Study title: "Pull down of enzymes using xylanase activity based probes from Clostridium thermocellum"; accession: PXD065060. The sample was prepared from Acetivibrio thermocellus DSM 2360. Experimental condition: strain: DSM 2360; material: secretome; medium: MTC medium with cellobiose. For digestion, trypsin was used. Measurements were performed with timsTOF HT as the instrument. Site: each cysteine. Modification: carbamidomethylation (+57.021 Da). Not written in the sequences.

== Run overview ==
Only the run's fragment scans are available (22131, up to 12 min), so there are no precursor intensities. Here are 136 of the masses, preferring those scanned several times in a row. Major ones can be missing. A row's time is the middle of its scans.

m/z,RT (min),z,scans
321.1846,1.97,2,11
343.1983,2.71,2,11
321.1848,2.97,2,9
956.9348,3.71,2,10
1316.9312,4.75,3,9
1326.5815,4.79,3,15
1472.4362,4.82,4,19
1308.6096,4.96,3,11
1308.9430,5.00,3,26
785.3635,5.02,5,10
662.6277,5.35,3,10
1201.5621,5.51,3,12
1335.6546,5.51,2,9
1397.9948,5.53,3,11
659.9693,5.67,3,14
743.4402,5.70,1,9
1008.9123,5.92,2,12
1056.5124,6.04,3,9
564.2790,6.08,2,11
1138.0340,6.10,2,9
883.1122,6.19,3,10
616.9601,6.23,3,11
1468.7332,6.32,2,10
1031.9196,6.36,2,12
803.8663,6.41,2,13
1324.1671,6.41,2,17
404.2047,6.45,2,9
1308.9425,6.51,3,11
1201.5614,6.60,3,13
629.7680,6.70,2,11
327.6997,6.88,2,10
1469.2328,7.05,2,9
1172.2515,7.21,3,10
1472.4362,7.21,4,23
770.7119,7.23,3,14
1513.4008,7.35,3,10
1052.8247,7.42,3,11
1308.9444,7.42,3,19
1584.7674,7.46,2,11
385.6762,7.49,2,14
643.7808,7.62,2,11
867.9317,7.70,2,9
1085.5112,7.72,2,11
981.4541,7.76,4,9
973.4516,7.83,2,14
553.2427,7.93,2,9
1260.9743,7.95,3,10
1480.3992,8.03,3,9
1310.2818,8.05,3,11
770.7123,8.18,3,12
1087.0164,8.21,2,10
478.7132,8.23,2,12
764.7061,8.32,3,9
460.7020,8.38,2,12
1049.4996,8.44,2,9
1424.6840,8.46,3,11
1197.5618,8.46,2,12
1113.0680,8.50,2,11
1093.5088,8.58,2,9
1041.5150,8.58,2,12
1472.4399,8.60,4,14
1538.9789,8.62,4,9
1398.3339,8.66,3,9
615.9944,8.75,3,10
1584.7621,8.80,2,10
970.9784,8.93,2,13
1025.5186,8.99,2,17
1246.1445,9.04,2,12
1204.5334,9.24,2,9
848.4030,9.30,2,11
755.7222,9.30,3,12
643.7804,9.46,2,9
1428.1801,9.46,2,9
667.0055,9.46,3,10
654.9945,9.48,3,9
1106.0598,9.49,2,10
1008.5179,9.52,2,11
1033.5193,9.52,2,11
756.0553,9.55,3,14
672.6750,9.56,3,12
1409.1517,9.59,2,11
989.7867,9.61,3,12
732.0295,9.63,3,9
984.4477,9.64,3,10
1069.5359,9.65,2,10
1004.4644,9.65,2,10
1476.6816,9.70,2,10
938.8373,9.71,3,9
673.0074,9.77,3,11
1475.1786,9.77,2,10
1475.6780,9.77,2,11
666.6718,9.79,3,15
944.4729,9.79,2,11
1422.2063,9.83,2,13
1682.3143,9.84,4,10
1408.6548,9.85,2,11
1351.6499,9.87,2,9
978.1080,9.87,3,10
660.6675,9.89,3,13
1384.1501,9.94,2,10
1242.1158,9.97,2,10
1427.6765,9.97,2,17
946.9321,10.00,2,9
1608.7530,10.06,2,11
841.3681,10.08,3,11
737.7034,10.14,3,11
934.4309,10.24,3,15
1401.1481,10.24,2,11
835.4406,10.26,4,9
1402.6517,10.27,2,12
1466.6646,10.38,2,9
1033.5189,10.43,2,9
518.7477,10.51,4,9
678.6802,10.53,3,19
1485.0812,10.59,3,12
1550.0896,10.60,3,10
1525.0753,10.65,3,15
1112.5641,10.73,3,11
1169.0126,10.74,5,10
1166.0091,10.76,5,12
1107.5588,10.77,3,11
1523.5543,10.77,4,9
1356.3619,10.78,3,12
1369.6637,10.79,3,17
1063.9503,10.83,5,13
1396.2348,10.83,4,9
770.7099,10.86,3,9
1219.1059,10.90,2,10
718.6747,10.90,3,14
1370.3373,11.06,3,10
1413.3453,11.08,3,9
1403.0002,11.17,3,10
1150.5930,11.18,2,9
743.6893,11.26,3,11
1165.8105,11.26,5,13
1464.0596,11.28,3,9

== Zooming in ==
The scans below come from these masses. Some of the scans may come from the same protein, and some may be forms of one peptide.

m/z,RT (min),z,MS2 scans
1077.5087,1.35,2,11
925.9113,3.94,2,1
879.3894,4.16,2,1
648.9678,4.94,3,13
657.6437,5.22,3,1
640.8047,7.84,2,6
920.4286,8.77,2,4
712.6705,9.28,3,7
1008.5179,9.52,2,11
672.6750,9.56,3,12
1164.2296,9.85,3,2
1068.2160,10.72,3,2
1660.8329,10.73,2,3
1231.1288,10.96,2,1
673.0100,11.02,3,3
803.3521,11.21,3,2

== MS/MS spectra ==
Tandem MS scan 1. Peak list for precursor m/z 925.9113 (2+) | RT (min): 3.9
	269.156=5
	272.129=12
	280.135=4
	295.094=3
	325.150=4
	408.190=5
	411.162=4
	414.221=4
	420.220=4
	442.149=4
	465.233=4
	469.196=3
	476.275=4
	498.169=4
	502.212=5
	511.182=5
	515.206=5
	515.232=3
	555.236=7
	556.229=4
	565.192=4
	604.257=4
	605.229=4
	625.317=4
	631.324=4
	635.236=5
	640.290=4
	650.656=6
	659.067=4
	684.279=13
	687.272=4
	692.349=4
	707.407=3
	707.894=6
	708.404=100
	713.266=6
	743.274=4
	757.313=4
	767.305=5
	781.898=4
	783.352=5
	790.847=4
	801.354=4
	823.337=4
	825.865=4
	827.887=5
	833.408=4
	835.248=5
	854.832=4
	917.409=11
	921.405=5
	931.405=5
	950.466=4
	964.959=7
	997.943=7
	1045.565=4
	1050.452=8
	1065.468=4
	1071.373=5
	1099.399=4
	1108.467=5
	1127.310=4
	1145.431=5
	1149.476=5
Sequences that fit: {"EAAATEEVEDGGESTEVK": "90%"}
Protein: YtxH domain-containing protein (Cthe_0076, A3DBI8)
What each peak is: 684.279 b7-H2O, 272.129 b3, 917.409 precursor-NH3 2+, 1050.452 y10, 555.236 b6-H2O, 783.352 b8-H2O, 921.405 y9, 476.275 y4, 825.865 y16 2+, 325.150 b4-H2O, 692.349 y6, 801.354 b8

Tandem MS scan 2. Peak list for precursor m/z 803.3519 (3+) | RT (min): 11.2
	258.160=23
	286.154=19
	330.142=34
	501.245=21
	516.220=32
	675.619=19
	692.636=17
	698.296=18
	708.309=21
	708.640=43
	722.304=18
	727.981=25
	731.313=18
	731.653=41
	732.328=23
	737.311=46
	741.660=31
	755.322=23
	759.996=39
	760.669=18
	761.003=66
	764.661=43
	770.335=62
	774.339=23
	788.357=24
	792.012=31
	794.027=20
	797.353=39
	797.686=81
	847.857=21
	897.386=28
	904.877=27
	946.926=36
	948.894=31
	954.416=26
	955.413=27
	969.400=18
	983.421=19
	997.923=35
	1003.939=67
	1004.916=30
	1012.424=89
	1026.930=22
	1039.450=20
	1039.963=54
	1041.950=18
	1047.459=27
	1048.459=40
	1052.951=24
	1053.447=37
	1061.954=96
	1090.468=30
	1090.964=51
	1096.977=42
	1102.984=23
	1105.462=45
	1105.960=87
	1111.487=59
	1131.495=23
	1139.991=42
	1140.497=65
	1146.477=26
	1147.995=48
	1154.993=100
Sequences that fit: {"RQESSFSHSSW(kyn)SAGENDSYSR": "30%"}
Protein: Hornerin (HRNR, Q86YZ3, Homo sapiens), a common contaminant, if the peptide is right
What each peak is: 797.686 precursor-H2O 3+ 13C, 797.353 precursor-H2O 3+, 997.923 y18 2+, 948.894 b17 2+, 732.328 b13-H2O 2+, 501.245 b4, 983.421 b18-H2O 2+

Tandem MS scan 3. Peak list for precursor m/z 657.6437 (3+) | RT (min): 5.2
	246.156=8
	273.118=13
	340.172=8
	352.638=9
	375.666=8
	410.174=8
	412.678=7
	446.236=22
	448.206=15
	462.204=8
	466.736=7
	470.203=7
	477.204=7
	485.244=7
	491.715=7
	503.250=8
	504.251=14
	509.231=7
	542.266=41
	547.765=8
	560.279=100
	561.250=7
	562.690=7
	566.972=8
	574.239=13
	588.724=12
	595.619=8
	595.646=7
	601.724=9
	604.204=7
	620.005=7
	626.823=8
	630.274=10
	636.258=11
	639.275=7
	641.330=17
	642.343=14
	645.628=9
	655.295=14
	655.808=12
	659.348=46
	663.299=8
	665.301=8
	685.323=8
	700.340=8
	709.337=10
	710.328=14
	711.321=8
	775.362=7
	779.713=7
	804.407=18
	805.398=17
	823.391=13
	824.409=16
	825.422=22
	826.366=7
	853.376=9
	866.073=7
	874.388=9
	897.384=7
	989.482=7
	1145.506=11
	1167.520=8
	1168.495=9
Sequences that fit: {"QSSGHGRQGSGSGQ(deam)SPSRGR": "50%", "QSSGHGRQGSGSGQSPSRGR as its M+1 isotope": "10%"}
The 1 Da shift has two readings: isotope or deamidation.
Protein: Hornerin (HRNR, Q86YZ3, Homo sapiens), a common contaminant, if the peptide is right
What each peak is, taking the likeliest candidate: 659.348 y6, 641.330 y6-H2O, 448.206 b9 2+, 710.328 b7, 642.343 y6-NH3, 709.337 y14 2+, 700.340 y14-H2O 2+, 989.482 y10, 826.366 y17-NH3 2+, 466.736 y9 2+, 491.715 b10 2+

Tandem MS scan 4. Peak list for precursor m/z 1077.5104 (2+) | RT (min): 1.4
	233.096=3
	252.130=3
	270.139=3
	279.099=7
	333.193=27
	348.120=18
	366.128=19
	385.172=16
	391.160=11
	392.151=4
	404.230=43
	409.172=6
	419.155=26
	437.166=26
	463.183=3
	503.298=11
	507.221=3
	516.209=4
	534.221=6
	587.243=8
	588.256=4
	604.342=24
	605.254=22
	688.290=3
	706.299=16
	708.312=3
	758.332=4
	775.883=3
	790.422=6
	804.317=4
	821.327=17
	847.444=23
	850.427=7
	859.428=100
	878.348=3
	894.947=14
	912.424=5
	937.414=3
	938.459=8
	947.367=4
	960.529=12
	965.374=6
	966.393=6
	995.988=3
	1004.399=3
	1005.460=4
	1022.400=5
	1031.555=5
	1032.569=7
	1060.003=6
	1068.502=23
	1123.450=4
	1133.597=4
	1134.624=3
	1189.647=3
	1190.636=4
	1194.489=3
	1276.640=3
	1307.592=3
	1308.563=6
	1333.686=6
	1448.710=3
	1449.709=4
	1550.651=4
Sequences that fit: {"YDSAPATDGSGTALGWTVAWK": "99%"}
Protein: Streptavidin (P22629, Streptomyces avidinii), a common contaminant
What each peak is: 859.428 y17 2+, 404.230 y3, 333.193 y2, 437.166 b4, 419.155 b4-H2O, 604.342 y5, 1068.502 precursor-H2O 2+, 847.444 y7, 605.254 b6, 366.128 b3, 348.120 b3-H2O, 821.327 b8, 706.299 b7, 385.172 internal PATD, 894.947 y18 2+, 960.529 y8, 503.298 y4, 587.243 b6-H2O, 938.459 y19 2+, 279.099 b2, 850.427 y17-H2O 2+, 409.172 a4, 534.221 b5, 790.422 y6, 1333.686 y13, 965.374 b10, 1022.400 b11, 1031.555 y9, 947.367 b10-H2O, 1449.709 y14 13C, 1123.450 b12, 516.209 b5-H2O, 1550.651 b16, 878.348 b9, 995.988 y20 2+, 1307.592 b14, 1189.647 y11, 1004.399 b11-H2O, 1448.710 y14, 688.290 b7-H2O, 1194.489 b13

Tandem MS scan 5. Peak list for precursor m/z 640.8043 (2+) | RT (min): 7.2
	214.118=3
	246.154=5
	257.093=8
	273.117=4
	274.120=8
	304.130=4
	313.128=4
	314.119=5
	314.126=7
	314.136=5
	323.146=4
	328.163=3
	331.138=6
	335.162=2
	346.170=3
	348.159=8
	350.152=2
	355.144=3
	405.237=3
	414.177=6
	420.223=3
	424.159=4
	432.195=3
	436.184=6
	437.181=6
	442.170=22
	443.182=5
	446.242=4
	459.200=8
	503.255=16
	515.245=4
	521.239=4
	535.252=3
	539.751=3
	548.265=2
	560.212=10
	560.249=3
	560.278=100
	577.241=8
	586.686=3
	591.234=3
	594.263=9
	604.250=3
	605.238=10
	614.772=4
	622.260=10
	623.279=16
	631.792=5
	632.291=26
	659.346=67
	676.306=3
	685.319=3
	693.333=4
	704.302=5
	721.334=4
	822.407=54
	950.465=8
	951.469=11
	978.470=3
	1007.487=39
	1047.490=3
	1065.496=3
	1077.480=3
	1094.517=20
Sequences that fit: {"WSGQYVGGAEAR": "99%"}
Protein: Streptavidin (P22629, Streptomyces avidinii), a common contaminant
What each peak is: 560.278 y6, 659.346 y7, 822.407 y8, 1007.487 y10, 632.291 precursor-NH3 2+, 442.170 b4-NH3, 1094.517 y11, 503.255 y5, 622.260 b5, 605.238 b5-NH3, 594.263 a5, 274.120 b2, 459.200 b4, 950.465 y9, 436.184 internal SGQY, 331.138 b3, 631.792 precursor-H2O 2+, 704.302 b6-NH3, 246.154 y2, 273.117 internal SGQ, 721.334 b6, 693.333 a6, 313.128 b3-H2O, 1077.480 y11-NH3, 214.118 internal VGG, 604.250 b5-H2O

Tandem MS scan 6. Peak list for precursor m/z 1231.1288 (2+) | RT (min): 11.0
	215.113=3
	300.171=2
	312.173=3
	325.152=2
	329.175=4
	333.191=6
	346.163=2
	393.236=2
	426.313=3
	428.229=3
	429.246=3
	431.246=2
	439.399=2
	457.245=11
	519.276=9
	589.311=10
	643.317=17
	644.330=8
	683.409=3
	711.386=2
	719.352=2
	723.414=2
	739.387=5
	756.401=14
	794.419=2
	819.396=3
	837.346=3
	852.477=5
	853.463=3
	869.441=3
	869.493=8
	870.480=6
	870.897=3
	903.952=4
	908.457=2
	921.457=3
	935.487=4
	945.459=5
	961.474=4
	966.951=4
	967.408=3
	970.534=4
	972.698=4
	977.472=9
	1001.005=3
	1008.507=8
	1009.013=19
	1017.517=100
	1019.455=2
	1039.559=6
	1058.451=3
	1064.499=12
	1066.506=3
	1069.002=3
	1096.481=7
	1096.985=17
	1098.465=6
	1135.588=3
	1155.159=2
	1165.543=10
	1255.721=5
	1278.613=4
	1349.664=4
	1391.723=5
Sequences that fit: {"AEARINTQWLLTSGTTEANAWK": "99%"}
Protein: Streptavidin (P22629, Streptomyces avidinii), a common contaminant
What each peak is: 1017.517 y18 2+, 1009.013 y18-NH3 2+, 756.401 b7, 1064.499 y10, 1165.543 y11, 589.311 y5, 977.472 y9, 1008.507 y18-H2O 2+, 333.191 y2, 1391.723 y13, 739.387 b7-NH3, 903.952 y16 2+, 1278.613 y12, 819.396 y7, 428.229 b4, 300.171 internal WL

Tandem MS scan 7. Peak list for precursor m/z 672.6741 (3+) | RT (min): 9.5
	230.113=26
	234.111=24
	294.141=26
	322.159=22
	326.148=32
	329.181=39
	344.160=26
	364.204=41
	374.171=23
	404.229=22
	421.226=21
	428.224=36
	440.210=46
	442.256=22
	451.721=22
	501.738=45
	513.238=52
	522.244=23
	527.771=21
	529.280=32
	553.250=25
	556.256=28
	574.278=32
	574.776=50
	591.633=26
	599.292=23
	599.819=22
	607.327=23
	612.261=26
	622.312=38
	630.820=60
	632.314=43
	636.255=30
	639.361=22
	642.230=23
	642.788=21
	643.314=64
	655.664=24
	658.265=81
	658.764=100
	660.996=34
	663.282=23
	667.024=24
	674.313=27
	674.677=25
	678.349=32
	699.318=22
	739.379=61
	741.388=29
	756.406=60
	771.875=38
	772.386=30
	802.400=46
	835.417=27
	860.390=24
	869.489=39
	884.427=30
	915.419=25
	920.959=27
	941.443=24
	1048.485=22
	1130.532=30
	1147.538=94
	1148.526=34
Sequences that fit: {"INTQWLLTSGTTE(-h2o)ANAWK": "10%", "INTQWLLTSGT(-h2o)TEANAWK": "10%", "INTQWLLTSGTT(-h2o)EANAWK": "10%"}
Too few site-determining ions to place the modification firmly.
Protein: Streptavidin (P22629, Streptomyces avidinii), a common contaminant, if the peptide is right
What each peak is, taking the likeliest candidate: 1147.538 y11, 643.314 b5, 739.379 b6-NH3, 630.820 y12 2+, 756.406 b6, 440.210 b4-NH3, 329.181 b3, 869.489 b7, 622.312 y12-NH3 2+, 771.875 y14-NH3 2+, 678.349 y13-H2O 2+, 529.280 internal TQWL, 574.278 y11 2+, 1130.532 y11-NH3, 884.427 y8-H2O, 835.417 y15-H2O 2+, 941.443 y9-H2O, 451.721 y8 2+, 404.229 y3

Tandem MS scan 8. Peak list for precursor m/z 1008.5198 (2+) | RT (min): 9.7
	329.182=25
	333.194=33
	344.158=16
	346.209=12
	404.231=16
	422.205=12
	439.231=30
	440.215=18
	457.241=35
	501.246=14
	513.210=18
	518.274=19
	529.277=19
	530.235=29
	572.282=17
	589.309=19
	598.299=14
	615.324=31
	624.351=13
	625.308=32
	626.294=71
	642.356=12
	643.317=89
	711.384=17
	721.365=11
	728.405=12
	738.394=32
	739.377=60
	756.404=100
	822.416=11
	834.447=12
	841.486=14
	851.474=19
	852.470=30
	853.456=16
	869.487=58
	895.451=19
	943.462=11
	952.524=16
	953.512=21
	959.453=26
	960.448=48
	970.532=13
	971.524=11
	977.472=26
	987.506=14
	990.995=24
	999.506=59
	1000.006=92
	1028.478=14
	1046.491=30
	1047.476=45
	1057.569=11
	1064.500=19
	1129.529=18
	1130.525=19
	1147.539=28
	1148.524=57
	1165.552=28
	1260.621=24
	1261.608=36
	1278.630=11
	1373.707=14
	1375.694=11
Sequences that fit: {"INTQWLLTSGTTE(-h2o)ANAWK": "30%", "INTQWLLTSGT(-h2o)TEANAWK": "25%", "INTQWLLTSGTT(-h2o)EANAWK": "25%", "INTQWLLTS(-h2o)GTTEANAWK": "10%"}
Too few site-determining ions to place the modification firmly.
Protein: Streptavidin (P22629, Streptomyces avidinii), a common contaminant
What each peak is, taking the likeliest candidate: 756.404 b6, 1000.006 precursor-NH3 2+, 643.317 b5, 626.294 b5-NH3, 739.377 b6-NH3, 999.506 precursor-H2O 2+, 869.487 b7, 457.241 b4, 333.194 y2, 625.308 b5-H2O, 738.394 b6-H2O, 615.324 a5, 1046.491 y10, 852.470 b7-NH3, 439.231 b4-H2O, 530.235 internal NTQW, 1147.539 y11, 959.453 y9, 329.182 b3, 1260.621 y12, 953.512 b8-NH3, 589.309 y5, 851.474 b7-H2O, 518.274 y4, 529.277 internal TQWL, 1130.525 y11-H2O 13C, 1129.529 y11-H2O, 440.215 b4-NH3, 572.282 y5-NH3, 344.158 internal NTQ, 952.524 b8-H2O, 404.231 y3, 1373.707 y13, 501.246 y4-NH3, 1028.478 y10-H2O, 970.532 b8, 728.405 a6, 1057.569 b9, 943.462 y17-NH3 2+

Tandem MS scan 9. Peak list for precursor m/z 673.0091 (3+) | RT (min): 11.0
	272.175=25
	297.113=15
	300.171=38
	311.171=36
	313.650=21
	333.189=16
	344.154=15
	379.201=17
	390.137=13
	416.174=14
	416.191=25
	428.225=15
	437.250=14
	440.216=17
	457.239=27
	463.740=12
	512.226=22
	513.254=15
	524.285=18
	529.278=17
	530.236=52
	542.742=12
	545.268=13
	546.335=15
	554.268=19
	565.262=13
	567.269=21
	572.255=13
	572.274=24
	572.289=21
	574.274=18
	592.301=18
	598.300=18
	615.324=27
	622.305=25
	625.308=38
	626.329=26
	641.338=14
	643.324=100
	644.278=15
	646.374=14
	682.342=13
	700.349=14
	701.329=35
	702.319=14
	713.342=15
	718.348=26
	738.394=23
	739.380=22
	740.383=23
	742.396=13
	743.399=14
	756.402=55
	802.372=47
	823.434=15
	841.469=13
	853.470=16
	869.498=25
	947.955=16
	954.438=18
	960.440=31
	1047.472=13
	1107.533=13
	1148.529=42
Sequences that fit: {"INTQWLLTSGTTEAN(-nh3)AWK": "70%"}
Protein: Streptavidin (P22629, Streptomyces avidinii), a common contaminant, if the peptide is right
What each peak is: 643.324 b5, 756.402 b6, 530.236 internal NTQW, 802.372 y7, 1148.529 y11, 625.308 b5-H2O, 300.171 internal WL, 311.171 b3-H2O, 701.329 y6, 960.440 y9, 615.324 a5, 457.239 b4, 416.191 internal TQW, 622.305 y12-H2O 2+, 272.175 internal WL-CO, 869.498 b7, 738.394 b6-H2O, 739.380 b6-NH3, 572.289 y5, 529.278 internal TQWL, 440.216 b4-NH3, 333.189 y2, 344.154 internal NTQ, 1047.472 y10

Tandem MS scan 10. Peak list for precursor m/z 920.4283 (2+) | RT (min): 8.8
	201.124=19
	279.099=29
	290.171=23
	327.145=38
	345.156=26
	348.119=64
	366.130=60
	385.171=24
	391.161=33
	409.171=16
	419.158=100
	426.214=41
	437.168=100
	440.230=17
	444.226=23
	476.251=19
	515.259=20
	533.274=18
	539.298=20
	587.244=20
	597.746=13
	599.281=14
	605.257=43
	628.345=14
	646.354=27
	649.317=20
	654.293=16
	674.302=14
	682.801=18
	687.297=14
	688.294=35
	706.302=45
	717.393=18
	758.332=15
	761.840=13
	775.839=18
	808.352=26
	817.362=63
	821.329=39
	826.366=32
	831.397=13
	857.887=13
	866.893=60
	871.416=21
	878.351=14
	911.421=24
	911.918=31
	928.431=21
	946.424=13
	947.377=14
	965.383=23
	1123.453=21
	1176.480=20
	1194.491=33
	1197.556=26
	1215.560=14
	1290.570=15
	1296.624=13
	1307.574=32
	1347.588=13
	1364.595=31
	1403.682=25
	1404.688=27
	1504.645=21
Compared with scan 4, this peptide measures about 314.16 Da lighter. The peaks in common include scan 4's b6, b7, b8, b9, b10, b12, b13 and b14. Moved by the same mass: scan 4's y5 to 290.171 (y3 here), y6 to 476.251 (y4 here), y7 to 533.274 (y5 here), y8 to 646.354 (y6 here), y9 to 717.393 (y7 here).
Sequences that fit: {"YDSAPATDGSGTALGWTVA": "99%"}
Protein: Streptavidin (P22629, Streptomyces avidinii), a common contaminant
What each peak is: 437.168 b4, 419.158 b4-H2O, 348.119 b3-H2O, 366.130 b3, 706.302 b7, 605.257 b6, 821.329 b8, 327.145 internal GWT-H2O, 688.294 b7-H2O, 1194.491 b13, 1307.574 b14, 1364.595 b15, 911.918 precursor-NH3 2+, 279.099 b2, 646.354 y6, 1404.688 y15 13C, 345.156 internal GWT, 1403.682 y15, 385.171 internal PATD, 911.421 precursor-H2O 2+, 444.226 internal GWTV, 965.383 b10, 290.171 y3, 1123.453 b12, 515.259 y5-H2O, 587.244 b6-H2O, 1176.480 b13-H2O, 201.124 internal TV, 476.251 y4, 533.274 y5, 717.393 y7, 409.171 a4, 947.377 b10-H2O, 628.345 y6-H2O, 878.351 b9

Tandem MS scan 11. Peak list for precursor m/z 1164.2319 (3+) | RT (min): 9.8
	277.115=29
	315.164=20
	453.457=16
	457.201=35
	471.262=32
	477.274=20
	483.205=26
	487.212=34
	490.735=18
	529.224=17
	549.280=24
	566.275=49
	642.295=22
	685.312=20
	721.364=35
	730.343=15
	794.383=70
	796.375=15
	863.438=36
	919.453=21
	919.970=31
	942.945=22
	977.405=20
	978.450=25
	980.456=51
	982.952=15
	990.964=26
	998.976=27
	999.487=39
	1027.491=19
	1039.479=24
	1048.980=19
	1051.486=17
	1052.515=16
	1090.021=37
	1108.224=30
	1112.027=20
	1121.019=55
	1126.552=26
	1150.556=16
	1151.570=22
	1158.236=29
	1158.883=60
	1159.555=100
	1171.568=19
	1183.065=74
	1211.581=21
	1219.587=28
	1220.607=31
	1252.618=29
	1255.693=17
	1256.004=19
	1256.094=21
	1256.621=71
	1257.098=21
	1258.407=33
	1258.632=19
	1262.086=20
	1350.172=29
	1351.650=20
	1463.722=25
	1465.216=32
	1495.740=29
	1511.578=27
Sequences that fit: {"YVLTGRYDSAPATDGSGTALGWTVAWK(succ)NNYR": "35%"}
Protein: Streptavidin (P22629, Streptomyces avidinii), a common contaminant, if the peptide is right
What each peak is: 1183.065 y21 2+, 794.383 y5, 980.456 y6, 566.275 y4, 1090.021 y19-H2O 2+, 457.201 internal K(succ)NN, 1220.607 b24 2+, 1158.236 precursor-H2O 3+, 998.976 b20 2+, 990.964 y17 2+, 1126.552 b10, 1039.479 y18-H2O 2+, 1211.581 b24-H2O 2+, 1256.094 b25 2+, 477.274 b4, 1112.027 b22-NH3 2+, 1262.086 y23 2+, 1027.491 b21 2+, 490.735 y6 2+, 1051.486 y7, 529.224 internal PATDGS, 1150.556 y8

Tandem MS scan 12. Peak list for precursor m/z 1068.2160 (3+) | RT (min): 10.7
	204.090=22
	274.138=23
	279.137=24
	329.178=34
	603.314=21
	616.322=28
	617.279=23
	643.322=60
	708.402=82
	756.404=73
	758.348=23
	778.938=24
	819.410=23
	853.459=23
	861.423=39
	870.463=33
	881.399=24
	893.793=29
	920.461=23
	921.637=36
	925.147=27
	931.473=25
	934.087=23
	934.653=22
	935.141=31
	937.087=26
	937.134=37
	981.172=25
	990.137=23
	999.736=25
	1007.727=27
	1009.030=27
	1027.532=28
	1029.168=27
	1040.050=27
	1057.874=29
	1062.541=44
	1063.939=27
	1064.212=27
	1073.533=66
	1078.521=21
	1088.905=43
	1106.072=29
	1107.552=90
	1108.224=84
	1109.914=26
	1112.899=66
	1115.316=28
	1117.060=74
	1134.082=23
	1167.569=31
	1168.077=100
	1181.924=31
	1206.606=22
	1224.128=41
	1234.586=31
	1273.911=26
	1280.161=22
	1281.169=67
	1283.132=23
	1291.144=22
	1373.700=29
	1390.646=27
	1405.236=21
Sequences that fit: no peptide assigned

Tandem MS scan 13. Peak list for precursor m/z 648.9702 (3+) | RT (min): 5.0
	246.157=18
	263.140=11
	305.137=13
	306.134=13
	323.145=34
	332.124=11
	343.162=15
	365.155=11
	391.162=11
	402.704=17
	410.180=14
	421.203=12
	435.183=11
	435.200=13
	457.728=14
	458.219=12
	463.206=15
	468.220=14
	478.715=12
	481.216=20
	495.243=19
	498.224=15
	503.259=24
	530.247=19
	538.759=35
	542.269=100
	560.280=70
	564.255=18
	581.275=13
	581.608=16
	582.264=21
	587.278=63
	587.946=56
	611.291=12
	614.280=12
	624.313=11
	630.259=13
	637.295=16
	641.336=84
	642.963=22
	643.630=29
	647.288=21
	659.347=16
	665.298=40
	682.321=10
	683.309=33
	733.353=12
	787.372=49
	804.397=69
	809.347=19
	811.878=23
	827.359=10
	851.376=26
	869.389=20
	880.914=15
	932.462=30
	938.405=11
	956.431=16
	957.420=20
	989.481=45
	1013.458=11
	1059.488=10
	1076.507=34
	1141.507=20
Sequences that fit: none found

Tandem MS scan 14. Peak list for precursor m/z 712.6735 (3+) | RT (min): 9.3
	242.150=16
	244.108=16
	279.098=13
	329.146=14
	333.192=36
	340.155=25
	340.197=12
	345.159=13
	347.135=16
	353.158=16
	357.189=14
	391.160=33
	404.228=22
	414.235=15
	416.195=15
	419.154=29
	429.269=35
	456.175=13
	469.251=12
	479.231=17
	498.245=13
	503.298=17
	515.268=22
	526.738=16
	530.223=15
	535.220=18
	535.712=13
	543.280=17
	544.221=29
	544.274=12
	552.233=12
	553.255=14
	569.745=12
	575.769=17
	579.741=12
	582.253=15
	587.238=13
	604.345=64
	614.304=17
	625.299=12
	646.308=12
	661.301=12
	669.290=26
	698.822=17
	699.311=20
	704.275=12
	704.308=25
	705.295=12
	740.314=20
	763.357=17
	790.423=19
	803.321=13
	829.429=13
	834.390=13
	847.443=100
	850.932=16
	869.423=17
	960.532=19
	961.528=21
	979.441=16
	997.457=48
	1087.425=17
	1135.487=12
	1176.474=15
Sequences that fit: {"YDS(-h2o)APATDGSGTALGWTVAWK": "25%", "YDSAPAT(-h2o)DGSGTALGWTVAWK": "15%", "YDSAPATD(-h2o)GSGTALGWTVAWK": "15%", "YDSAPATDGS(-h2o)GTALGWTVAWK": "10%"}
Too few site-determining ions to place the modification firmly.
Protein: Streptavidin (P22629, Streptomyces avidinii), a common contaminant, if the peptide is right
What each peak is, taking the likeliest candidate: 847.443 y7, 604.345 y5, 333.192 y2, 391.160 a4, 419.154 b4, 404.228 y3, 961.528 y8 13C, 790.423 y6, 960.532 y8, 503.298 y4, 1087.425 b12-H2O, 242.150 internal ALG, 1176.474 b13, 357.189 internal LGW, 279.098 b2, 829.429 y7-H2O, 587.238 b6, 803.321 b8

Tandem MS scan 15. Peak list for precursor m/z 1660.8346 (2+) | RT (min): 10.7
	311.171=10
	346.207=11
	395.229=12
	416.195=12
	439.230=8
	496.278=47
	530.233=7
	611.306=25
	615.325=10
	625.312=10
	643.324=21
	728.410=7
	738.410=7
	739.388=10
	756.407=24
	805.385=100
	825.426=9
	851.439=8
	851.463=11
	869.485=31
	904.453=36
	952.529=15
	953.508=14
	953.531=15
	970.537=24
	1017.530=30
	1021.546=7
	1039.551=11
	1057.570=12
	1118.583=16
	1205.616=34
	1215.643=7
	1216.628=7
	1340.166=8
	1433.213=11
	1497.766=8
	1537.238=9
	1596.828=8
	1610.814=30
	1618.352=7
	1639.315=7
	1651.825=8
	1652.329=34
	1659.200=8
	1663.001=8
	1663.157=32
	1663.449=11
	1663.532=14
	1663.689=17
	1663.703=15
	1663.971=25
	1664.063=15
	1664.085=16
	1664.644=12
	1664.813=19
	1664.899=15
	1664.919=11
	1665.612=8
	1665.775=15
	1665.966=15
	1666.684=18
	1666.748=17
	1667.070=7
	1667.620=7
Sequences that fit: {"INTQWLLTSGTTEANAWK(succ)STLVGHDTFTK": "90%"}
Protein: Streptavidin (P22629, Streptomyces avidinii), a common contaminant
What each peak is: 805.385 y7, 496.278 y4, 904.453 y8, 1205.616 y11, 1652.329 precursor-NH3 2+, 869.485 b7, 1017.530 y9, 611.306 y5, 970.537 b8, 756.407 b6, 643.324 b5, 1118.583 y10, 953.531 b8-H2O 13C, 952.529 b8-H2O, 953.508 b8-NH3, 395.229 y3, 1057.570 b9, 416.195 internal TQW, 1039.551 b9-H2O, 739.388 b6-NH3, 615.325 a5, 625.312 b5-H2O, 311.171 b3-H2O, 1537.238 b27 2+, 439.230 b4-H2O, 1651.825 precursor-H2O 2+, 1215.643 b11, 728.410 a6, 530.233 internal NTQW

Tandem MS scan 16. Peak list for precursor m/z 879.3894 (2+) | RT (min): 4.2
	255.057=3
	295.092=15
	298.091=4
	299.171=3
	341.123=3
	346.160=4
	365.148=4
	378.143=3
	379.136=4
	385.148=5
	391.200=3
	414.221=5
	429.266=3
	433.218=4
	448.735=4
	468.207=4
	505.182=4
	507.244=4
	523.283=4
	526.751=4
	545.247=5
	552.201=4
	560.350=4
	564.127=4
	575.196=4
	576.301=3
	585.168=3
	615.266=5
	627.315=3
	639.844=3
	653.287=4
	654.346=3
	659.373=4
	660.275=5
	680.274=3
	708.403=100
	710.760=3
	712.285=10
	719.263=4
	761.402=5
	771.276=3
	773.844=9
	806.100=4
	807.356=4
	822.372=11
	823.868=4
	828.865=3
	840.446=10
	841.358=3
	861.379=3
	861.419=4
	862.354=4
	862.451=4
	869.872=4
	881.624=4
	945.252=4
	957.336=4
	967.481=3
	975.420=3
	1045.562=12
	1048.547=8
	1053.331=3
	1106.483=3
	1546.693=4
Sequences that fit: {"NPPASANMDAADVNADGK": "60%"}
Protein: Endoglucanase G (celG, Q05332), if the peptide is right
What each peak is: 822.372 y17 2+, 773.844 y16 2+, 1546.693 y16, 1106.483 y11

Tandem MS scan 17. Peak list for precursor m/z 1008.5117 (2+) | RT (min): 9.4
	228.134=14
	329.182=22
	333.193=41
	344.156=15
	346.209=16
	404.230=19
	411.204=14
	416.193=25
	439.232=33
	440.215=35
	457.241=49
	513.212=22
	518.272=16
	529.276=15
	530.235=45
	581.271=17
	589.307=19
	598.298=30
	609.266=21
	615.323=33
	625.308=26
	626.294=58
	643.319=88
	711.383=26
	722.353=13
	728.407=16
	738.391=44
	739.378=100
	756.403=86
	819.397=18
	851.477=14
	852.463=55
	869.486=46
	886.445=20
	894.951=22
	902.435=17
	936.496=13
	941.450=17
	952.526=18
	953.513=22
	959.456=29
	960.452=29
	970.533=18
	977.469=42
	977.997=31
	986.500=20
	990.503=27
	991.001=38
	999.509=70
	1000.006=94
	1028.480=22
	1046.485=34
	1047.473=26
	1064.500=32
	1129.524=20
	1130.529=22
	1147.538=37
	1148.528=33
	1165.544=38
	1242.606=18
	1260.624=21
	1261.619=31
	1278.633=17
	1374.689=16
Sequences that fit: {"INTQWLLTSGT(-h2o)TEANAWK": "45%", "INTQWLLTS(-h2o)GTTEANAWK": "30%", "INTQWLLT(-h2o)SGTTEANAWK": "5%"}
Too few site-determining ions to place the modification firmly.
Protein: Streptavidin (P22629, Streptomyces avidinii), a common contaminant, if the peptide is right
What each peak is, taking the likeliest candidate: 739.378 b6-NH3, 1000.006 precursor-NH3 2+, 643.319 b5, 756.403 b6, 999.509 precursor-H2O 2+, 626.294 b5-NH3, 852.463 b7-NH3, 457.241 b4, 869.486 b7, 530.235 internal NTQW, 738.391 b6-H2O, 333.193 y2, 1147.538 y11, 440.215 b4-NH3, 1046.485 y10, 615.323 a5, 439.232 b4-H2O, 1261.619 y12 13C, 960.452 y9 13C, 959.456 y9, 625.308 b5-H2O, 416.193 internal TQW, 894.951 y16 2+, 953.513 b8-NH3, 329.182 b3, 1028.480 y10-H2O, 1130.529 y11-H2O 13C, 1260.624 y12, 1129.524 y11-H2O, 589.307 y5, 404.230 y3, 952.526 b8-H2O, 819.397 y7, 1242.606 y12-H2O, 970.533 b8, 941.450 y9-H2O, 902.435 y8, 518.272 y4, 728.407 a6, 529.276 internal TQWL, 344.156 internal NTQ, 851.477 b7-H2O, 228.134 b2

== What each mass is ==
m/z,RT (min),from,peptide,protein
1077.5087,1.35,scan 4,YDSAPATDGSGTALGWTVAWK,"Streptavidin (P22629) of Streptomyces avidinii, a contaminant"
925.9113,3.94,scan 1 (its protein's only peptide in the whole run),EAAATEEVEDGGESTEVK,YtxH domain-containing protein (A3DBI8) (rests on one peptide)
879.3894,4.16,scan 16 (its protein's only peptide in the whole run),NPPASANMDAADVNADGK (uncertain),"celG, if the peptide is right (rests on one peptide)"
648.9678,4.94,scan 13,no label,-
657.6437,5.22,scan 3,QSSGHGRQGSGSGQ(deam)SPSRGR (uncertain),"HRNR of Homo sapiens, a contaminant, if the peptide is right"
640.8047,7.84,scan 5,WSGQYVGGAEAR,"Streptavidin (P22629) of Streptomyces avidinii, a contaminant"
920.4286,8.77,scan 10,YDSAPATDGSGTALGWTVA,"Streptavidin (P22629) of Streptomyces avidinii, a contaminant"
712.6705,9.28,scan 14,YDS(-h2o)APATDGSGTALGWTVAWK (only a guess),"Streptavidin (P22629) of Streptomyces avidinii, a contaminant, if the peptide is right"
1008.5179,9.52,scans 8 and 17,INTQWLLTSGT(-h2o)TEANAWK (only a guess),"Streptavidin (P22629) of Streptomyces avidinii, a contaminant, if the peptide is right"
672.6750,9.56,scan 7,INTQWLLTSGTTE(-h2o)ANAWK (only a guess),"Streptavidin (P22629) of Streptomyces avidinii, a contaminant, if the peptide is right"
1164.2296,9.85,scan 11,YVLTGRYDSAPATDGSGTALGWTVAWK(succ)NNYR (only a guess),"Streptavidin (P22629) of Streptomyces avidinii, a contaminant, if the peptide is right"
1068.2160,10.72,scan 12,no label,-
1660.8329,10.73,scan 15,INTQWLLTSGTTEANAWK(succ)STLVGHDTFTK,"Streptavidin (P22629) of Streptomyces avidinii, a contaminant"
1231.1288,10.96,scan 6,AEARINTQWLLTSGTTEANAWK,"Streptavidin (P22629) of Streptomyces avidinii, a contaminant"
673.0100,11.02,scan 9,INTQWLLTSGTTEAN(-nh3)AWK (uncertain),"Streptavidin (P22629) of Streptomyces avidinii, a contaminant, if the peptide is right"
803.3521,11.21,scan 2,RQESSFSHSSW(kyn)SAGENDSYSR (only a guess),"HRNR of Homo sapiens, a contaminant, if the peptide is right"

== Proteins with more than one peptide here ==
- Scans 4, 5, 6, 8, 10 and 15: 6 peptides of Streptavidin (P22629, Streptomyces avidinii), a common contaminant. These scans cover residues 84-104 and 116-156 of its 183 residues. Scans 7, 9, 11, 14 and 17 may belong here too.